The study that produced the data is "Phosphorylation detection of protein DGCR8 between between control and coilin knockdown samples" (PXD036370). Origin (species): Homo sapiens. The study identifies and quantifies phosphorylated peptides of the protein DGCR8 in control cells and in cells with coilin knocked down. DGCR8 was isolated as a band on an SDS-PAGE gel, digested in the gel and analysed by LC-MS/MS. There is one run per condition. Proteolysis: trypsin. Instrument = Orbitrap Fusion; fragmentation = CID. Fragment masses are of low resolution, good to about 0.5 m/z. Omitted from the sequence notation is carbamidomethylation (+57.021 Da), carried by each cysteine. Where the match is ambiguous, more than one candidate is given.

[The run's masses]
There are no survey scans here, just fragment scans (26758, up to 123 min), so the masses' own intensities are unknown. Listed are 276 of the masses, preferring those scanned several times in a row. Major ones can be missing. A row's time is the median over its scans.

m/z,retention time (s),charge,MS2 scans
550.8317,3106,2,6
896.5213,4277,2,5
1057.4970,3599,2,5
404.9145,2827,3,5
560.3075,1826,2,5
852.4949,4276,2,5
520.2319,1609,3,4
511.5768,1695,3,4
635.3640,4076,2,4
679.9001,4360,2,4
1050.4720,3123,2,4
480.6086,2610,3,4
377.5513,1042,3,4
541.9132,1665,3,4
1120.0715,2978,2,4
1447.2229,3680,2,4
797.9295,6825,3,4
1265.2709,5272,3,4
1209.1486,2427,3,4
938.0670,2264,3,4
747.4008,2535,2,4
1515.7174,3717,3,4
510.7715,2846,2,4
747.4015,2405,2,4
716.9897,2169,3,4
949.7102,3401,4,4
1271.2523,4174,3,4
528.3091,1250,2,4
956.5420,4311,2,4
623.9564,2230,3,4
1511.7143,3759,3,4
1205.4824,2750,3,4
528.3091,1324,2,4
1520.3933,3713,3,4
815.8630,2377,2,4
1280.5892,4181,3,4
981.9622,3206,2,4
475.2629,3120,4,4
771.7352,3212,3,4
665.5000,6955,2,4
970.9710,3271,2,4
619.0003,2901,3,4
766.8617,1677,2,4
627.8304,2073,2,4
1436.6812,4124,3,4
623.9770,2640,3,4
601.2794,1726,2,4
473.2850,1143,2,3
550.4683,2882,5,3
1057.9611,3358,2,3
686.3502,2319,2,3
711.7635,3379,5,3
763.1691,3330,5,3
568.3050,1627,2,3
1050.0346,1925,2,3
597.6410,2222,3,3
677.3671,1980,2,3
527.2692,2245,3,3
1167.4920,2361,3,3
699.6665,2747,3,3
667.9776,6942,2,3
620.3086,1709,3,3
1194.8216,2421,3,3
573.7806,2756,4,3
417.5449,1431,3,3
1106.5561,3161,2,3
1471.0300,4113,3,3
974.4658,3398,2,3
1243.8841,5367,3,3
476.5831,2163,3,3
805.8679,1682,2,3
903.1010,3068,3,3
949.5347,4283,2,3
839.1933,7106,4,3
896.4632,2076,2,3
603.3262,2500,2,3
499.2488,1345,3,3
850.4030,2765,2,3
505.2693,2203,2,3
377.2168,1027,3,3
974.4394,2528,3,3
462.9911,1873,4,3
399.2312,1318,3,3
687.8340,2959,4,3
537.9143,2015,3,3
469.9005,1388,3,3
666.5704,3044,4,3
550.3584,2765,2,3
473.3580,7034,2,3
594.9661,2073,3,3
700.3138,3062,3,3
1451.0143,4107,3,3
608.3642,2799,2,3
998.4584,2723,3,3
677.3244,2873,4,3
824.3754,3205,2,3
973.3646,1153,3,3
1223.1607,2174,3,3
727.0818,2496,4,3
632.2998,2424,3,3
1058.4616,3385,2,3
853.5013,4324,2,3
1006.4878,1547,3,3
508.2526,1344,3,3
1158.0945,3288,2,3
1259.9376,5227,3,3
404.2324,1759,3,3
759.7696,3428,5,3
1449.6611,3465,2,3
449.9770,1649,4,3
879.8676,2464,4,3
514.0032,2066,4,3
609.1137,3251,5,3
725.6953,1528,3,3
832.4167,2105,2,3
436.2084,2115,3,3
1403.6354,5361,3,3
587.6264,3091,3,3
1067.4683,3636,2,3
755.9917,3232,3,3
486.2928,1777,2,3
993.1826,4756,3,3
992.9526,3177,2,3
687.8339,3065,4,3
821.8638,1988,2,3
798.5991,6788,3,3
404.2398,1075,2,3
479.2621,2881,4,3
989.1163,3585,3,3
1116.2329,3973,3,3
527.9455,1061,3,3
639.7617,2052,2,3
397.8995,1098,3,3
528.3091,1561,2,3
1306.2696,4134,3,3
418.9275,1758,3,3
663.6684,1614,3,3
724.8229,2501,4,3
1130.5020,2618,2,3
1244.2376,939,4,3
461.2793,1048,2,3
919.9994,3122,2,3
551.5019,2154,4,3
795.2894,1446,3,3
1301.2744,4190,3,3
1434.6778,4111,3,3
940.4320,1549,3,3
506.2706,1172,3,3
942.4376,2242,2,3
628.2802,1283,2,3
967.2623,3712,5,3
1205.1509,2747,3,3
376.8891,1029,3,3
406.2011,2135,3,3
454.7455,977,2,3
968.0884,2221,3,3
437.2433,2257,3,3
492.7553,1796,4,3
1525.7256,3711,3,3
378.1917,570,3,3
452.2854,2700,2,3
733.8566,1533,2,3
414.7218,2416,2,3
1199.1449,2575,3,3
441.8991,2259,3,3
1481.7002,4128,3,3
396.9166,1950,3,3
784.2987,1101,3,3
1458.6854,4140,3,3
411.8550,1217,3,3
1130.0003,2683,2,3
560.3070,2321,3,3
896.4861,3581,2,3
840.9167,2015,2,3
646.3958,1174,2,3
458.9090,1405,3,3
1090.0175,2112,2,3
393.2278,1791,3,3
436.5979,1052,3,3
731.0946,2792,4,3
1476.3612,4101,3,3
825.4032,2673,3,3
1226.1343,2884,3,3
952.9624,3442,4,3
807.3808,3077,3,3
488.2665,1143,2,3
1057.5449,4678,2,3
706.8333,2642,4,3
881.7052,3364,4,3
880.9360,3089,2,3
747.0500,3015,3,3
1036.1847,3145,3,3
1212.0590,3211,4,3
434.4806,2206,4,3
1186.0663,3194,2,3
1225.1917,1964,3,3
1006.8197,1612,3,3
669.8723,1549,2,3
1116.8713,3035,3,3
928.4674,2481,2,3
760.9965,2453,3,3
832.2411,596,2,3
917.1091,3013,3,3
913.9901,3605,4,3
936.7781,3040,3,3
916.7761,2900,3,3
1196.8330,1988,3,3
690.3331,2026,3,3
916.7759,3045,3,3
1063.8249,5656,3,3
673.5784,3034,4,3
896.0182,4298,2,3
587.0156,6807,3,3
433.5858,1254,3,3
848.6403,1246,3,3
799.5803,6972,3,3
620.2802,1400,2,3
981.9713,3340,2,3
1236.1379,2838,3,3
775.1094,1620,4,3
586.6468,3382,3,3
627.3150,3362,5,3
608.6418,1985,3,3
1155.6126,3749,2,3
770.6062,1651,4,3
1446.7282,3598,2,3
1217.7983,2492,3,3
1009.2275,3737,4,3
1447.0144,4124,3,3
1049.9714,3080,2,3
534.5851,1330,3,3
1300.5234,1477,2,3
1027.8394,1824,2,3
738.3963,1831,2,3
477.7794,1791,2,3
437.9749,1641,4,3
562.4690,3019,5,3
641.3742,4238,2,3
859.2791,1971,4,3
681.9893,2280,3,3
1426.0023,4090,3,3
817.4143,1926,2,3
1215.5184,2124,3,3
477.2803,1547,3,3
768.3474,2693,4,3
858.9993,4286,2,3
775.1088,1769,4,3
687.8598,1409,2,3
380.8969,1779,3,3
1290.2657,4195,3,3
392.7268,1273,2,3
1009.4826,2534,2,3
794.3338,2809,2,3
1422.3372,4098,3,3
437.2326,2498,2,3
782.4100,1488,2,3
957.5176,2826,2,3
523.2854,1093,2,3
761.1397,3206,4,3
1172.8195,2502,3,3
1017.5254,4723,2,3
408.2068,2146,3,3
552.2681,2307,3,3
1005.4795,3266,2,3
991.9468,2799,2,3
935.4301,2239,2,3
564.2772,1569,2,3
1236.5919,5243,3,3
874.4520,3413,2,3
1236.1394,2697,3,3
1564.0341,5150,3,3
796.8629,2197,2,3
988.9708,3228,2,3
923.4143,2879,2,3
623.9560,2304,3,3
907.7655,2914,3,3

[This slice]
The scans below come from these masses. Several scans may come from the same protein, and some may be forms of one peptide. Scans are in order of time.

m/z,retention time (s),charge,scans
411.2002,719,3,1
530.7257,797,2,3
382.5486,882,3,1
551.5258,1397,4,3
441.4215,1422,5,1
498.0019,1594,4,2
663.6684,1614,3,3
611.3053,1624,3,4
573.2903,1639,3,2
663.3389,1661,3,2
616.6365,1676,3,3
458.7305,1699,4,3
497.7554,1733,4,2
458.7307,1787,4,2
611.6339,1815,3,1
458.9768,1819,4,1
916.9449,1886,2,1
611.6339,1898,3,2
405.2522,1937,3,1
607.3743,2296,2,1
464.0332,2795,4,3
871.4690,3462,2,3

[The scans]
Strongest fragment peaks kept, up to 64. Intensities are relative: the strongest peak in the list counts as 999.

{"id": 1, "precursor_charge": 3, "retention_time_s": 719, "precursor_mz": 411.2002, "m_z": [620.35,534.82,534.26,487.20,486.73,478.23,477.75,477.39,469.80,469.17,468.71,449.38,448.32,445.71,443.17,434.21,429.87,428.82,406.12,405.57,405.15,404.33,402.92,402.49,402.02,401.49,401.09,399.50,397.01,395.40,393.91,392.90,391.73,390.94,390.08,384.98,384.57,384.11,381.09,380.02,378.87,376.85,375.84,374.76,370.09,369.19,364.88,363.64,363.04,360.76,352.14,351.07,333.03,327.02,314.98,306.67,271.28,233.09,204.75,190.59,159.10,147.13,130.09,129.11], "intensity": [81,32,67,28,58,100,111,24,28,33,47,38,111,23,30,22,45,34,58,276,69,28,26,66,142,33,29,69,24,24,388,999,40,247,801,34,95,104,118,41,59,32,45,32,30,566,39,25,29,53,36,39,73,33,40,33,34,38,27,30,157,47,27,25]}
Peptide call: RNHGM[Oxidation]GDTSIK (0.99)
Labelled peaks: 147.13 [y1]; 271.28 [b2]; 384.57 [y7^2]; 390.08 [b3-H2O]; 390.94 [b3-H2O isotope]; 392.90 [b7^2]; 405.57 [precursor-H2O^3]; 448.32 [y4]; 449.38 [y4 isotope]; 477.75 [b9-H2O^2]; 620.35 [y6]

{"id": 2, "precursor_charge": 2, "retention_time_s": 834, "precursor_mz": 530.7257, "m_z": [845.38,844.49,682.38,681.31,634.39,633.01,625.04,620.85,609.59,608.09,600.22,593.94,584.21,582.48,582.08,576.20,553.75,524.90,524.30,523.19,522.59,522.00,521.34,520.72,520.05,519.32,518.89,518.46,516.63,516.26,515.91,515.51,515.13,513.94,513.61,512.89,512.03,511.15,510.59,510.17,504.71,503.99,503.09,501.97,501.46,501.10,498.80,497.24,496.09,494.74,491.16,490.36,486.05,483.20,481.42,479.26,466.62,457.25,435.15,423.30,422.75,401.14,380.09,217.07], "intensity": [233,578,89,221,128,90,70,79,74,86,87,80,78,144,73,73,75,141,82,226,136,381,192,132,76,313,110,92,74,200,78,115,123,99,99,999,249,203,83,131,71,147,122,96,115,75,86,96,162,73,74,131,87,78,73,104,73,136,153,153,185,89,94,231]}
Peptide call: SEYVM[Oxidation]ACGK (0.98)
Labelled peaks: 217.07 [b2]; 380.09 [b3]; 422.75 [y7^2]; 435.15 [y4]; 479.26 [b4]; 522.00 [precursor-H2O^2]; 582.08 [y5]; 681.31 [y6]; 682.38 [y6 isotope]; 844.49 [y7]; 845.38 [y7 isotope]

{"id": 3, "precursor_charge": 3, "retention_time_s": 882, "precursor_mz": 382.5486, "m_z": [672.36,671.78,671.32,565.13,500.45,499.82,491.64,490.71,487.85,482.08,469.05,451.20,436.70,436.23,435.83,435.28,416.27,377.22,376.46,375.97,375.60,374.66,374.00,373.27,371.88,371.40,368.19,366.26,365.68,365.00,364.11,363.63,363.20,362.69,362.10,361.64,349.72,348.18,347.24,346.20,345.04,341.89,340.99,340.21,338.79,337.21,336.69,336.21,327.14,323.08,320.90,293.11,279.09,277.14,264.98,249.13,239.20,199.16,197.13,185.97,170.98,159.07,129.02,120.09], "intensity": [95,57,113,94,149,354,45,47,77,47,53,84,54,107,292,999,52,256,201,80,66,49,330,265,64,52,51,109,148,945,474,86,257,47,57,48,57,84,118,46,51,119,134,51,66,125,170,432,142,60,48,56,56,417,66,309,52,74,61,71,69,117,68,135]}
Peptide call: FEVVPGKNQK (0.98)
Labelled peaks: 120.09 [imm. F]; 249.13 [a2]; 277.14 [b2]; 336.21 [y6^2]; 435.28 [y8^2]; 499.82 [y9^2]; 671.32 [y6]

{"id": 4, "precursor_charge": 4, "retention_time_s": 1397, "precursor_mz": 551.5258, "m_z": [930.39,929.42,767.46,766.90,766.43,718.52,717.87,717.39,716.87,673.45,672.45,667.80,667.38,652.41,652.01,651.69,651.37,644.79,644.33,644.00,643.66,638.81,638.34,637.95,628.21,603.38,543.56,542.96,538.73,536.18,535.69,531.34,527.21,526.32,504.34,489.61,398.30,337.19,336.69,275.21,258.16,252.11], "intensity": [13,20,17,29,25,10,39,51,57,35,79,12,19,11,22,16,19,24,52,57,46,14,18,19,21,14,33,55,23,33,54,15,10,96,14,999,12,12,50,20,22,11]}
Peptide call: NHGM[Oxidation]GDTSIKFEVVPGKN[Deamidated]QK (0.75); or NHGM[Oxidation]GDTSIKFEVVPGKNQ[Deamidated]K (0.05); or another sequence or form (0.20)
These differ only in where the modification sits.
Labelled peaks (top candidate): 258.16 [y2-NH3]; 275.21 [y2]; 336.69 [y6^2]; 526.32 [y14^3]; 628.21 [b6]; 672.45 [y6]; 673.45 [y6 isotope]; 716.87 [b13^2]; 766.43 [b14^2]; 929.42 [b9]; 930.39 [b9 isotope]

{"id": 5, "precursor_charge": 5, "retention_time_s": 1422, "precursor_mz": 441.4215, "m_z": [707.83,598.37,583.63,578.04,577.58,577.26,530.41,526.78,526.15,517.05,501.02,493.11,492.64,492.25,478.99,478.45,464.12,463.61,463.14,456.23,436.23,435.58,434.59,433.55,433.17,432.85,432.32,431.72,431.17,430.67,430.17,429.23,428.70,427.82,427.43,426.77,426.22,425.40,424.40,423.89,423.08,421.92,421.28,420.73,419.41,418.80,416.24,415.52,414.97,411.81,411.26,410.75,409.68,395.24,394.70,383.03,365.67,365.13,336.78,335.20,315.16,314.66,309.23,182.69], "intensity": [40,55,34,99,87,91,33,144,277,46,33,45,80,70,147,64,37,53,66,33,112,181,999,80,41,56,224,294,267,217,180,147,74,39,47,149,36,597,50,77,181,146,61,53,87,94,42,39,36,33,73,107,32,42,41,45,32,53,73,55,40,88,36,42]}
Peptide call: NHGM[Oxidation]GDTSIKFEVVPGKN[Deamidated]QK (0.55); or NHGM[Oxidation]GDTSIKFEVVPGKNQ[Deamidated]K (0.25); or another sequence or form (0.20)
These differ only in where the modification sits.
Labelled peaks (top candidate): 309.23 [b3]; 314.66 [b6^2]; 456.23 [b4]; 492.64 [y13^3]; 526.15 [y14^3]

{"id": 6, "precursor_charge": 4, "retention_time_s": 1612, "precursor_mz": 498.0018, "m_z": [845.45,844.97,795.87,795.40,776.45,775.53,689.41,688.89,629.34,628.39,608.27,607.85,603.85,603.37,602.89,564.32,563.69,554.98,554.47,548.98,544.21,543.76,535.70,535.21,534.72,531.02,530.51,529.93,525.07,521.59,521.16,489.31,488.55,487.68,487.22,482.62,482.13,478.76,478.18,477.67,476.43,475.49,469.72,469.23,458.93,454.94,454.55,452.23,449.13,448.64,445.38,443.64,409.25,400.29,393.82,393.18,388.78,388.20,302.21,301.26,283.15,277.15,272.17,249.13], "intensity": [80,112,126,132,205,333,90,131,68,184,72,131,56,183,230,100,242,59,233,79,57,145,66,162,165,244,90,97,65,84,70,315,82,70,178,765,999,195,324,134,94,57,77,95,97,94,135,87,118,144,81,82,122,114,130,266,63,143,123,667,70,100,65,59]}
Peptide call: RN[Deamidated]HGM[Oxidation]GDTSIKFEVVPGK (0.85); or RN[Deamidated]H[Oxidation]GMGDTSIKFEVVPGK (0.10)
These differ only in where the modification sits.
Labelled peaks (top candidate): 272.17 [b2]; 283.15 [y3-H2O]; 301.26 [y3]; 393.18 [b7^2]; 400.29 [y4]; 409.25 [b3]; 478.18 [b9-H2O^2]; 487.22 [b9^2]; 602.89 [y11^2]; 607.85 [b11^2]; 628.39 [y6]; 629.34 [y6 isotope]; 688.89 [y13^2]; 775.53 [y7]; 776.45 [y7 isotope]; 795.40 [b14^2]; 844.97 [b15^2]

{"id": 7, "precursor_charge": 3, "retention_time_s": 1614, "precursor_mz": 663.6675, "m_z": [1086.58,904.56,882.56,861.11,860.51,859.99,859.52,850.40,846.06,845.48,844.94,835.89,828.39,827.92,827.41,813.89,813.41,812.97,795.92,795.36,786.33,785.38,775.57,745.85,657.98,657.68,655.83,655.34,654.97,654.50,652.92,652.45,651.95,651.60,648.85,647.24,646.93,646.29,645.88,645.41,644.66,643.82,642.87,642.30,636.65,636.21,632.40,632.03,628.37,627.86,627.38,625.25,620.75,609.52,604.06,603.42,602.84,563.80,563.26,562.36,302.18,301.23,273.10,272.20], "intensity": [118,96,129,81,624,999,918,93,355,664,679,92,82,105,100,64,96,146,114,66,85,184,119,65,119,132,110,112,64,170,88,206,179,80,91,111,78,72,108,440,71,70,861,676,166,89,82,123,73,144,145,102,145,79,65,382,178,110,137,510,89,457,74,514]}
Peptide call: RN[Deamidated]HGM[Oxidation]GDTSIKFEVVPGK (0.20); or R[Deamidated]NHGM[Oxidation]GDTSIKFEVVPGK (0.10); or another sequence or form (0.70)
These differ only in where the modification sits.
Labelled peaks (top candidate): 272.20 [b2]; 301.23 [y3]; 602.84 [y11^2]; 651.60 [y12-H2O^2]; 657.98 [precursor-H2O^3]; 745.85 [b13^2]; 775.57 [y7]; 785.38 [b7]; 786.33 [b7 isotope]; 795.36 [b14^2]; 844.94 [b15^2]; 859.52 [y16^2]; 1086.58 [b10]

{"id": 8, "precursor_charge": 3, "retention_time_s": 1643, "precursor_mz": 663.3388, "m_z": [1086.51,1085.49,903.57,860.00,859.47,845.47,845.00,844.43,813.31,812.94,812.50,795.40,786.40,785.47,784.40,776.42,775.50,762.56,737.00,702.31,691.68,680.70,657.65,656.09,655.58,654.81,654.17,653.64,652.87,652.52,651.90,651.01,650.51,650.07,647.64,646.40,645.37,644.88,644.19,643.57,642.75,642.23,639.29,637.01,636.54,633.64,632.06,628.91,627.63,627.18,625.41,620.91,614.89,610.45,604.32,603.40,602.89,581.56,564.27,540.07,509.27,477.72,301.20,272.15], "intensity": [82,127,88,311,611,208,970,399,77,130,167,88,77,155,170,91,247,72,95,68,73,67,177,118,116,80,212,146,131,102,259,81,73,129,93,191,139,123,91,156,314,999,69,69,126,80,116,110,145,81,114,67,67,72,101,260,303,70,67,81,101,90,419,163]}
Compared with scan 6, this peptide measures about 0.98 Da lighter. The peaks in common include scan 6's y3, y7 and y11^2.
Peptide call: RNHGM[Oxidation]GDTSIKFEVVPGK (0.90)
Labelled peaks: 301.20 [y3]; 602.89 [y11^2]; 610.45 [y6-H2O]; 614.89 [b17^3]; 657.65 [precursor-H2O^3]; 762.56 [y14^2]; 775.50 [y7]; 776.42 [y7 isotope]; 784.40 [b7]; 844.43 [b15^2]; 859.47 [y16^2]; 903.57 [y8]; 1085.49 [b10]; 1086.51 [b10 isotope]

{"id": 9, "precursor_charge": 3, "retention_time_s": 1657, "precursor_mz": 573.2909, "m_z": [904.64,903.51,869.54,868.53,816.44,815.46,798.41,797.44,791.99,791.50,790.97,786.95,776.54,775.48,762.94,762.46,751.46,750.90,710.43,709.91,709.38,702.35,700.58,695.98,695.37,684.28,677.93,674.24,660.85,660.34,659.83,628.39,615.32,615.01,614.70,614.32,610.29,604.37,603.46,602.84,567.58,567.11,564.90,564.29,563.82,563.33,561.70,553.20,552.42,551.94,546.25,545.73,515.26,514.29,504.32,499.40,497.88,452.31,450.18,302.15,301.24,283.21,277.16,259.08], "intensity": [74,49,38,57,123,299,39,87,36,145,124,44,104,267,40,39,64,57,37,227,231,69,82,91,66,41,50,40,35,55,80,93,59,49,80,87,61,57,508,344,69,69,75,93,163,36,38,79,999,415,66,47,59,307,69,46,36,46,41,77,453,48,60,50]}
Against scan 8, the neutral mass is about 270.14 Da lighter. The peaks in common include scan 8's y3, y7, y8, y11^2 and y14^2. Shifted by that mass, divided by the ion's charge: scan 8's b7 to 514.29 (b5 here), b10 to 815.46 (b8 here), b15^2 to 709.38 (b13^2 here).
Peptide call: HGM[Oxidation]GDTSIKFEVVPGK (0.98)
Labelled peaks: 283.21 [y3-H2O]; 301.24 [y3]; 452.31 [y8^2]; 499.40 [y5]; 514.29 [b5]; 515.26 [b5 isotope]; 552.42 [y10^2]; 602.84 [y11^2]; 628.39 [y6]; 659.83 [b12^2]; 684.28 [b7-H2O]; 700.58 [b13-H2O^2]; 702.35 [b7]; 709.38 [b13^2]; 762.46 [y14^2]; 775.48 [y7]; 776.54 [y7 isotope]; 790.97 [y15^2]; 797.44 [b8-H2O]; 798.41 [b8-H2O isotope]; 815.46 [b8]; 816.44 [b8 isotope]; 903.51 [y8]

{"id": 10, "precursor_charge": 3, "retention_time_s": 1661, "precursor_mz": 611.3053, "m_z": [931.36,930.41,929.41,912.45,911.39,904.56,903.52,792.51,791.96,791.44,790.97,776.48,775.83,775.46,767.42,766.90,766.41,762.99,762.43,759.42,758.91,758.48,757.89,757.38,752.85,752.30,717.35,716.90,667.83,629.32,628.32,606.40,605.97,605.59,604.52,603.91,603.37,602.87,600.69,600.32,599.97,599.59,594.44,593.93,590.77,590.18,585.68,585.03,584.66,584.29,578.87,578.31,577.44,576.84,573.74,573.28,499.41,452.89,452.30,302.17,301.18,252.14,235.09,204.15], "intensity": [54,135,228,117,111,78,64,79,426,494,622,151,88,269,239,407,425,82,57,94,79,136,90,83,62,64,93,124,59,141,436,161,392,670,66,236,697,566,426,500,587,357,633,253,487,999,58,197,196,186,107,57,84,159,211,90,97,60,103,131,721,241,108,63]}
Against scan 9, this peptide measures about 114.04 Da heavier. Shared peaks include scan 9's y3, y5, y7, y8, y8^2, y14^2 and y15^2. Shifted by that mass, divided by the ion's charge: that scan's b8 to 929.41 (b9 here), b12^2 to 716.90 (b13^2 here), b13^2 to 766.41 (b14^2 here).
Peptide call: NHGM[Oxidation]GDTSIKFEVVPGK (0.99)
Labelled peaks: 204.15 [y2]; 235.09 [b2-NH3]; 252.14 [b2]; 301.18 [y3]; 452.30 [y8^2]; 499.41 [y5]; 593.93 [b11-H2O^2 or y11-H2O^2]; 602.87 [y11^2 or b11^2]; 605.59 [precursor-H2O^3]; 628.32 [y6 or b6]; 716.90 [b13^2]; 757.38 [b14-H2O^2 or y7-H2O]; 758.48 [y7-NH3]; 762.43 [y14^2]; 766.41 [b14^2]; 775.46 [y7]; 790.97 [y15^2]; 903.52 [y8]; 911.39 [b9-H2O]; 929.41 [b9]; 930.41 [b9 isotope]

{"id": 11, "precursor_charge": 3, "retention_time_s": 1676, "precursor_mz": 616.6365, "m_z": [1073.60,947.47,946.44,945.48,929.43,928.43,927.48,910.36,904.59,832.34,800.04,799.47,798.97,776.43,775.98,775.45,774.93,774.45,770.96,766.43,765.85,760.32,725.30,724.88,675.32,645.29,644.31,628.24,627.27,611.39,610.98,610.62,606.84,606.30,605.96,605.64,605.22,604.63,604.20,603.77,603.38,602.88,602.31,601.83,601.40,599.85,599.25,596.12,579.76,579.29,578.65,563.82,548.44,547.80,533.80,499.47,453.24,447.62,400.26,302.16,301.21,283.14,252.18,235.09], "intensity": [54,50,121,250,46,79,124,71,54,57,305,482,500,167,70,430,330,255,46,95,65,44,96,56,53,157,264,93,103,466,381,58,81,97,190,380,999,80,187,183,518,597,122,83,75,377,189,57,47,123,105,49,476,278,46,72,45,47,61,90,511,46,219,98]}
Relative to scan 10, this peptide measures about 15.99 Da heavier. The peaks in common include that scan's b2, y3, y5 and y7. Shifted by that mass, divided by the ion's charge: that scan's b9 to 945.48, b13^2 to 725.30, b14^2 to 774.45, y15^2 to 798.97.
Peptide call: NHGM[Dioxidation]GDTSIKFEVVPGK (0.85); or another sequence or form (0.15)
Labelled peaks: 235.09 [b2-NH3]; 252.18 [b2]; 283.14 [y3-H2O]; 301.21 [y3]; 400.26 [y4]; 499.47 [y5]; 578.65 [y16^3]; 601.83 [b11-H2O^2]; 602.88 [y11^2]; 627.27 [b6-NH3]; 644.31 [b6]; 675.32 [b12^2]; 725.30 [b13^2]; 774.45 [b14^2]; 775.45 [y7]; 798.97 [y15^2]; 832.34 [b8]; 945.48 [b9]; 946.44 [b9 isotope]; 1073.60 [b10]

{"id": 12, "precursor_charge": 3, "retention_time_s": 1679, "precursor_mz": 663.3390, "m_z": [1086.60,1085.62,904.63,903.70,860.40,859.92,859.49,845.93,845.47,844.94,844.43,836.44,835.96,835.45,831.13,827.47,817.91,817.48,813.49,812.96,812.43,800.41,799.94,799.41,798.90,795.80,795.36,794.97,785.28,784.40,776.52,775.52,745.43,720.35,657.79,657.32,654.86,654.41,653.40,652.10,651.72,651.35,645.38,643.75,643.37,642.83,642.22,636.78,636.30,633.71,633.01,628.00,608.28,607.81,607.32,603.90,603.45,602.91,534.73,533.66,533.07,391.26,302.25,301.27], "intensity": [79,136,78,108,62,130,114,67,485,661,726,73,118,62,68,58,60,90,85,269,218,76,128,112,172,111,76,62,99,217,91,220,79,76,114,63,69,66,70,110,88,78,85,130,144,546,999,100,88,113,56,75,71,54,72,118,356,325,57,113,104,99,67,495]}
Same precursor as scan 8. The peaks in common include that scan's b7, b10, b15^2, y3, y7, y8, y11^2 and y16^2.
Peptide call: RNHGM[Oxidation]GDTSIKFEVVPGK (0.90)
Labelled peaks: 301.27 [y3]; 391.26 [b3-NH3]; 602.91 [y11^2]; 607.32 [b11^2]; 657.79 [precursor-H2O^3]; 745.43 [b13^2]; 775.52 [y7]; 776.52 [y7 isotope]; 784.40 [b7]; 785.28 [b7 isotope]; 794.97 [b14^2]; 844.43 [b15^2]; 859.92 [y16^2]; 903.70 [y8]; 904.63 [y8 isotope]; 1085.62 [b10]; 1086.60 [b10 isotope]

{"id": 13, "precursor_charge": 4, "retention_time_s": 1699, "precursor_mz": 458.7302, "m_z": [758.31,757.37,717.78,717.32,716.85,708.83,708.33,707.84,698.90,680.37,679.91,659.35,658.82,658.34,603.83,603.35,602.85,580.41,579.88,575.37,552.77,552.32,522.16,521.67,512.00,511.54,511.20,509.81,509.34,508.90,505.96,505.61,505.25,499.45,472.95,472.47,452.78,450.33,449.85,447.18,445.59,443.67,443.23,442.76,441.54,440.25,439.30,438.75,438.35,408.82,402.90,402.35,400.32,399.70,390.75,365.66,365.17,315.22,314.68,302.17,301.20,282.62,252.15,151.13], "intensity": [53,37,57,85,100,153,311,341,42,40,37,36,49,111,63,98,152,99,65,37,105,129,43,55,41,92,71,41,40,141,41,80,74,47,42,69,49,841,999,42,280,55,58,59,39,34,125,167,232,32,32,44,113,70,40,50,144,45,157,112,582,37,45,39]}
The same neutral mass as scan 10, at another charge. The peaks in common include that scan's b2, b13^2, y3 and y5.
Peptide call: NHGM[Oxidation]GDTSIKFEVVPGK (0.99)
Labelled peaks: 252.15 [b2]; 301.20 [y3]; 314.68 [b6^2 or y6^2]; 365.17 [b7^2]; 400.32 [y4]; 408.82 [b8^2]; 445.59 [b12^3]; 499.45 [y5]; 508.90 [y9^2 or y14^3]; 511.54 [b14^3]; 552.32 [y10^2]; 602.85 [y11^2 or b11^2]; 658.34 [b12-H2O^2]; 707.84 [b13-H2O^2]; 716.85 [b13^2]

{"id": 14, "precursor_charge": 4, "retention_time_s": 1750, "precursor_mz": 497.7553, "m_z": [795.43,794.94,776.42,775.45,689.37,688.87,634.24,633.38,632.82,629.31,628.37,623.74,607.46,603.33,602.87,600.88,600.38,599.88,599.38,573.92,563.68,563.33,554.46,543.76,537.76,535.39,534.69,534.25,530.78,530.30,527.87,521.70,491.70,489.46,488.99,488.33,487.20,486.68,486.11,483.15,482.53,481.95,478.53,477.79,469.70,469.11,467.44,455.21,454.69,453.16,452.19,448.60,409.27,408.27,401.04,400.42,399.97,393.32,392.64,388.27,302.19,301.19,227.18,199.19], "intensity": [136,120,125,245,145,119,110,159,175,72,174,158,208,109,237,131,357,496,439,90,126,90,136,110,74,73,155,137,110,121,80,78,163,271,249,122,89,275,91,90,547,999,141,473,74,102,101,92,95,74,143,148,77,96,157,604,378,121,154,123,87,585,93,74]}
The same neutral mass as scan 8, in a different charge state, but 2 min later. Shared peaks include scan 8's y3, y7 and y11^2.
Peptide call: RNHGM[Oxidation]GDTSIKFEVVPGK (0.99)
Labelled peaks: 301.19 [y3]; 392.64 [b7^2]; 400.42 [y4]; 408.27 [b3]; 477.79 [b9-H2O^2]; 486.68 [b9^2]; 527.87 [y15^3]; 602.87 [y11^2]; 607.46 [b11^2]; 628.37 [y6]; 629.31 [y6 isotope]; 689.37 [y13^2]; 775.45 [y7]; 776.42 [y7 isotope]; 794.94 [b14^2]

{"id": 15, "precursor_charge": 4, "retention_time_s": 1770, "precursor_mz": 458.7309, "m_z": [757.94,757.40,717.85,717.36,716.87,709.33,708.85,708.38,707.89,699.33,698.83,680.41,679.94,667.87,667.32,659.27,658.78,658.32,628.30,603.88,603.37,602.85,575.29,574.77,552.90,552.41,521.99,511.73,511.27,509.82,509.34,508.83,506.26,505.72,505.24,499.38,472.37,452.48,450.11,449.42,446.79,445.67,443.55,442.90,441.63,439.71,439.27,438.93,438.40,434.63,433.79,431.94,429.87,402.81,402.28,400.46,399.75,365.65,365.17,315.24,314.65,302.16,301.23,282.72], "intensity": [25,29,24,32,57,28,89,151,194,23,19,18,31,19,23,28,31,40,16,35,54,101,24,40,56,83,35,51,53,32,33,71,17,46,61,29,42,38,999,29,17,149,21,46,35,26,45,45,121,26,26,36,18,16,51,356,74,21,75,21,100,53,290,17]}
The same precursor as scan 13. The peaks in common include that scan's y3, y4, y5 and y10^2.
Peptide call: NHGM[Oxidation]GDTSIKFEVVPGK (0.98)
Labelled peaks: 301.23 [y3]; 314.65 [b6^2 or y6^2]; 400.46 [y4]; 499.38 [y5]; 552.41 [y10^2]; 602.85 [y11^2 or b11^2]; 707.89 [b13-H2O^2]

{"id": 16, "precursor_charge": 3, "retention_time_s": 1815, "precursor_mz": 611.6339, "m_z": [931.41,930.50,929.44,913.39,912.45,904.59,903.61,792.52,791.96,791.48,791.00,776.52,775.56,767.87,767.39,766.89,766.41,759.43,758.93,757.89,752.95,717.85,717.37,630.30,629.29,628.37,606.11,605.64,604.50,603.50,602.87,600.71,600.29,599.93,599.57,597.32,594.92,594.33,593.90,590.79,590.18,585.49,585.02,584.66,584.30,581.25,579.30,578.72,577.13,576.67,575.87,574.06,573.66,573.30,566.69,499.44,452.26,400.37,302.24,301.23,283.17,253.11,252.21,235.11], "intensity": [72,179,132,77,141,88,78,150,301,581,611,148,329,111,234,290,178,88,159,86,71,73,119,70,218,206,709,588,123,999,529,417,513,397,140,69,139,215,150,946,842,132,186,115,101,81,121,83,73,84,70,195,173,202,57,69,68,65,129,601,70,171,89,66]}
Relative to scan 15, the neutral mass is about 0.99 Da heavier. The peaks in common include scan 15's y3, y4 and y5.
Peptide call: N[Deamidated]HGM[Oxidation]GDTSIKFEVVPGK (0.95)
Labelled peaks: 235.11 [b2-H2O]; 253.11 [b2]; 283.17 [y3-H2O]; 301.23 [y3]; 400.37 [y4]; 452.26 [y8^2]; 499.44 [y5]; 573.66 [y16^3]; 602.87 [y11^2]; 605.64 [precursor-H2O^3]; 628.37 [y6]; 629.29 [b6]; 630.30 [b6 isotope]; 717.37 [b13^2]; 757.89 [b14-H2O^2]; 766.89 [b14^2]; 775.56 [y7]; 776.52 [y7 isotope]; 791.00 [y15^2]; 903.61 [y8]; 912.45 [b9-H2O]; 930.50 [b9]; 931.41 [b9 isotope]

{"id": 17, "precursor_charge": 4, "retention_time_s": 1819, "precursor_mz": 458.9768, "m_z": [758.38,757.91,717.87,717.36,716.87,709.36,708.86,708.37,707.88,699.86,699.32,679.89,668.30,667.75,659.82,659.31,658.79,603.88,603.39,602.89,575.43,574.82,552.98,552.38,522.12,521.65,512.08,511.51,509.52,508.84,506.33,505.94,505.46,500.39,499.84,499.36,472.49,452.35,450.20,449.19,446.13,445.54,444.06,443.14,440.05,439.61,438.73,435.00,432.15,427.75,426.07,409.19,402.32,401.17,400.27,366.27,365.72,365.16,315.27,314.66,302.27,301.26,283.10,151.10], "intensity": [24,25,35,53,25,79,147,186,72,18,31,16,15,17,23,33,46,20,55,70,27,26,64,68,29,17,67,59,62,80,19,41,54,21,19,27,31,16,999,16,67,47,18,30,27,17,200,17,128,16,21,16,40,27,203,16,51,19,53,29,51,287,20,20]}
The same neutral mass as scan 16, at another charge and at about the same time. Shared peaks include that scan's b13^2, y3, y4, y5 and y11^2.
Peptide call: N[Deamidated]HGM[Oxidation]GDTSIKFEVVPGK (0.80); or N[Deamidated]H[Oxidation]GMGDTSIKFEVVPGK (0.15)
These differ only in where the modification sits.
Labelled peaks (top candidate): 301.26 [y3]; 400.27 [y4]; 401.17 [y4 isotope]; 499.36 [y5]; 552.38 [y10^2]; 602.89 [y11^2]; 708.37 [b13-H2O^2]; 717.36 [b13^2]

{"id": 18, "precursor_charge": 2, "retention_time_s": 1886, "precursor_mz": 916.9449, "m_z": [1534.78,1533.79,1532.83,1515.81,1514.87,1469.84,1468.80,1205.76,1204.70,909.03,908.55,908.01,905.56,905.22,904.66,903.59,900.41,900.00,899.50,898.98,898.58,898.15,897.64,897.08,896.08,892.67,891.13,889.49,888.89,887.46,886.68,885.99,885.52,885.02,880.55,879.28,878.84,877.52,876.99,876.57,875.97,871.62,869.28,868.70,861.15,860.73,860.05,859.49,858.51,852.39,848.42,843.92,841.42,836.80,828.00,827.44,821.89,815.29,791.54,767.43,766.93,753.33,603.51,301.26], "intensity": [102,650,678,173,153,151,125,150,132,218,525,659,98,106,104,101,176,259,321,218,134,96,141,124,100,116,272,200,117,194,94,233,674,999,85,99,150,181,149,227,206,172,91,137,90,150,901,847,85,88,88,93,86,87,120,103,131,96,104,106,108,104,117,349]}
Peptide call: no reliable match

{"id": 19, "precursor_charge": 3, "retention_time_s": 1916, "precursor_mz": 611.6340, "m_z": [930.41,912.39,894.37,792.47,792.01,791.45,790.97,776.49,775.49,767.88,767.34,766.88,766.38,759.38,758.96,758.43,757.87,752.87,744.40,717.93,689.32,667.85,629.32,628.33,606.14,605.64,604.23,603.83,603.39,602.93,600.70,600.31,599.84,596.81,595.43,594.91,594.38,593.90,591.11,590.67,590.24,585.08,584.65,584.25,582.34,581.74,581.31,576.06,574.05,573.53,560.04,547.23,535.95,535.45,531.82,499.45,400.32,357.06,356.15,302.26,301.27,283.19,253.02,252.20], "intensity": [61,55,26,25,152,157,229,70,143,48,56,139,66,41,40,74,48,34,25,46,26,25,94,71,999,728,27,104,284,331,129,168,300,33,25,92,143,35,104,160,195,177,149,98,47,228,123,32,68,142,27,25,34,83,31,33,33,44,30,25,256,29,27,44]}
The same precursor as scan 16, but 2 min later. Shared peaks include that scan's y3, y4, y5, y6, y7, y11^2, y15^2 and y16^3.
Peptide call: N[Deamidated]HGM[Oxidation]GDTSIKFEVVPGK (0.85); or another sequence or form (0.15)
Labelled peaks: 301.27 [y3]; 400.32 [y4]; 499.45 [y5]; 573.53 [y16^3]; 602.93 [y11^2]; 605.64 [precursor-H2O^3]; 628.33 [y6]; 629.32 [b6]; 667.85 [b12^2]; 766.88 [b14^2]; 775.49 [y7]; 776.49 [y7 isotope]; 790.97 [y15^2]; 930.41 [b9]

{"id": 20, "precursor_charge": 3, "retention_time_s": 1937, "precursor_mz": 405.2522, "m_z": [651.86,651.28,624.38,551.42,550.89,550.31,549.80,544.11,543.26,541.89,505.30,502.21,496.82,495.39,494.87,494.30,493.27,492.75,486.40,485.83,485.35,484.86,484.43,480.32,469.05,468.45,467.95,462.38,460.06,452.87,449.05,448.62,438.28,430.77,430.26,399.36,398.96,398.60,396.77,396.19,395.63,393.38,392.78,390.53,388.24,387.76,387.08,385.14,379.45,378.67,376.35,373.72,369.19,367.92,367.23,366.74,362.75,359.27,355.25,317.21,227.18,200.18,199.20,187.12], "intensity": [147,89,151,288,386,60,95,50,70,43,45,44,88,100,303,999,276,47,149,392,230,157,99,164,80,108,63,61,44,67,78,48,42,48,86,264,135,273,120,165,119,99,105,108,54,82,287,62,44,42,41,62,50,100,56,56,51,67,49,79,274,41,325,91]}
Peptide call: ILQLLH[Oxidation]PHVK (0.70); or another sequence or form (0.30)
Labelled peaks: 199.20 [a2]; 227.18 [b2]; 317.21 [y5^2]; 355.25 [b3]; 367.92 [b6^2 or y9^3]; 373.72 [y6^2]; 430.26 [y7^2]; 468.45 [b4]; 480.32 [y4]; 484.86 [b8^2]; 494.30 [y8^2]; 550.89 [y9^2]

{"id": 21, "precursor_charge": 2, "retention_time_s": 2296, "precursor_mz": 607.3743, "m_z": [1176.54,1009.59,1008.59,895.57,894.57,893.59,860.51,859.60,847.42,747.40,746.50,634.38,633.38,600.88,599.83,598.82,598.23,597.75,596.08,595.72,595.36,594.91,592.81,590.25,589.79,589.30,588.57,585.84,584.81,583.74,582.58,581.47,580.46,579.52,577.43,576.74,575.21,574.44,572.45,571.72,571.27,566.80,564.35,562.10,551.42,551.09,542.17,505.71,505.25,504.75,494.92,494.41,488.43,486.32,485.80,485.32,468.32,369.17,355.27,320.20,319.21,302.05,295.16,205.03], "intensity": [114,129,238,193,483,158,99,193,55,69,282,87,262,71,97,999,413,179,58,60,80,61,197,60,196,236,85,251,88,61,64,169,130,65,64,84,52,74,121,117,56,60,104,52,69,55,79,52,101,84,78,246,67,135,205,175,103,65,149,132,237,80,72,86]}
Peptide call: ILQLLH[Oxidation]PHVK (0.25); or ILQLLHPH[Oxidation]VK (0.25); or ILQLLHP[Oxidation]HVK (0.10); or another sequence or form (0.40)
These differ only in where the modification sits.
Labelled peaks (top candidate): 355.27 [b3]; 468.32 [b4]; 494.41 [y8^2]; 551.09 [y9^2]; 564.35 [b5-NH3]; 581.47 [b5]; 582.58 [b5 isotope]; 598.82 [precursor-H2O^2]; 633.38 [y5]; 634.38 [y5 isotope]; 746.50 [y6]; 747.40 [y6 isotope]; 859.60 [y7]; 860.51 [y7 isotope]

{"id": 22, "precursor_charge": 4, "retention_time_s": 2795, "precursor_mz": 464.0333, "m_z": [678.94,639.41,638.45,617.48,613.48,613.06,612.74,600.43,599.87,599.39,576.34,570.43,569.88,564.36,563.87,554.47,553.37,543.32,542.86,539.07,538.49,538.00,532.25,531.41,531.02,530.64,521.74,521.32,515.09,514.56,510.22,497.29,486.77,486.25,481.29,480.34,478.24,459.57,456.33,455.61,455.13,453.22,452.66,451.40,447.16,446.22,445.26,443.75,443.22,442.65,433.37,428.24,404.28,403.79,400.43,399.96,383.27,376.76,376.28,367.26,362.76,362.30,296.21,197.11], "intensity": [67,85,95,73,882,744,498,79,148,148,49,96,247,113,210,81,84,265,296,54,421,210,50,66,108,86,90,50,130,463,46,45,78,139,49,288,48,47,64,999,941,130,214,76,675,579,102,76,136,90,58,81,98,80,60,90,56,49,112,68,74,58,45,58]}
Peptide call: QLASQKILQLLHPHVK (0.99)
Labelled peaks: 480.34 [y4]; 481.29 [y4 isotope]; 486.25 [y8^2]; 514.56 [y13^3]; 542.86 [y9^2]; 599.87 [y10^2]; 617.48 [y5]; 638.45 [b6-H2O]

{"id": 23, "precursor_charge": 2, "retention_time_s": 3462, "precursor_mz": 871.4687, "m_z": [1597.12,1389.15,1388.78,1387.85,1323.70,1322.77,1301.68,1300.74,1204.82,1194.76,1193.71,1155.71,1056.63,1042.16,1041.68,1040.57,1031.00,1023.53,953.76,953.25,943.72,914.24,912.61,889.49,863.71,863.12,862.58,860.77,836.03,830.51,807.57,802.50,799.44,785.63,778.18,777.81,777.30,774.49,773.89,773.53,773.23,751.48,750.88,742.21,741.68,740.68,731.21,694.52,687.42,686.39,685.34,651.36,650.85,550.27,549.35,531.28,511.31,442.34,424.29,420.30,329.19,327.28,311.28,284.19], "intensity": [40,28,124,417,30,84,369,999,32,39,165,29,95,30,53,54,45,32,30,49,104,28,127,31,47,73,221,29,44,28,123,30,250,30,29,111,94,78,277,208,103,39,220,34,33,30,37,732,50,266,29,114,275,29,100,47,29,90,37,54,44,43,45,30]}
Peptide call: AGLLSPYQILHECLK (0.99)
Labelled peaks: 327.28 [a4]; 420.30 [y3]; 424.29 [b5-H2O]; 442.34 [b5]; 511.31 [a6]; 531.28 [y4-H2O]; 549.35 [y4]; 550.27 [y4 isotope]; 650.85 [y10^2]; 686.39 [y5]; 687.42 [y5 isotope]; 694.52 [y11^2]; 750.88 [y12^2]; 799.44 [y6]; 802.50 [a8]; 807.57 [y13^2]; 830.51 [b8]; 836.03 [y14^2]; 862.58 [precursor-H2O^2]; 912.61 [y7]; 943.72 [b9]; 1023.53 [y8-NH3]; 1040.57 [y8]; 1056.63 [b10]; 1193.71 [b11]; 1194.76 [b11 isotope]; 1300.74 [y10]; 1301.68 [y10 isotope]; 1322.77 [b12]; 1323.70 [b12 isotope]; 1387.85 [y11]; 1388.78 [y11 isotope]

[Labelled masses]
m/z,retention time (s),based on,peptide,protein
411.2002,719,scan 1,RNHGM[Oxidation]GDTSIK,DGCR8
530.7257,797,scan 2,SEYVM[Oxidation]ACGK,DGCR8
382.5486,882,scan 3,FEVVPGKNQK,DGCR8
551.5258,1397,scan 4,NHGM[Oxidation]GDTSIKFEVVPGKN[Deamidated]QK (uncertain),"DGCR8, if the peptide is right"
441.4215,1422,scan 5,NHGM[Oxidation]GDTSIKFEVVPGKN[Deamidated]QK (uncertain),"DGCR8, if the peptide is right"
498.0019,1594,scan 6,RN[Deamidated]HGM[Oxidation]GDTSIKFEVVPGK (site uncertain),DGCR8
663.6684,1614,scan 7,RN[Deamidated]HGM[Oxidation]GDTSIKFEVVPGK (only a guess),"DGCR8, if the peptide is right"
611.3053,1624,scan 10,NHGM[Oxidation]GDTSIKFEVVPGK,DGCR8
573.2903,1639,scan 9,HGM[Oxidation]GDTSIKFEVVPGK,DGCR8
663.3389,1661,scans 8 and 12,RNHGM[Oxidation]GDTSIKFEVVPGK,DGCR8
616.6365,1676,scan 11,NHGM[Dioxidation]GDTSIKFEVVPGK,DGCR8
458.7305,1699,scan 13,NHGM[Oxidation]GDTSIKFEVVPGK,DGCR8
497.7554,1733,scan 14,RNHGM[Oxidation]GDTSIKFEVVPGK,DGCR8
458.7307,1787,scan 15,NHGM[Oxidation]GDTSIKFEVVPGK,DGCR8
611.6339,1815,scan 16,N[Deamidated]HGM[Oxidation]GDTSIKFEVVPGK,DGCR8
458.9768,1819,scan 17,N[Deamidated]HGM[Oxidation]GDTSIKFEVVPGK (site uncertain),DGCR8
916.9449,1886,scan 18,not assigned,-
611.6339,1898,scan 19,N[Deamidated]HGM[Oxidation]GDTSIKFEVVPGK,DGCR8
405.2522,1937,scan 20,ILQLLH[Oxidation]PHVK (uncertain),"DGCR8, if the peptide is right"
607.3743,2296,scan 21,ILQLLH[Oxidation]PHVK (only a guess),"DGCR8, if the peptide is right"
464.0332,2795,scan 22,QLASQKILQLLHPHVK,DGCR8
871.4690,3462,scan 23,AGLLSPYQILHECLK,DGCR8

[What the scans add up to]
- Scans 1, 2, 3, 6, 8, 9, 10, 11, 12, 13, 14, 15, 16, 17, 19, 22 and 23: 8 peptides of Microprocessor complex subunit DGCR8 (DGCR8, Q8WYQ5). These scans cover residues 615-659 and 674-689 of its 773 residues. Scans 4, 5, 7, 20 and 21 may belong here too.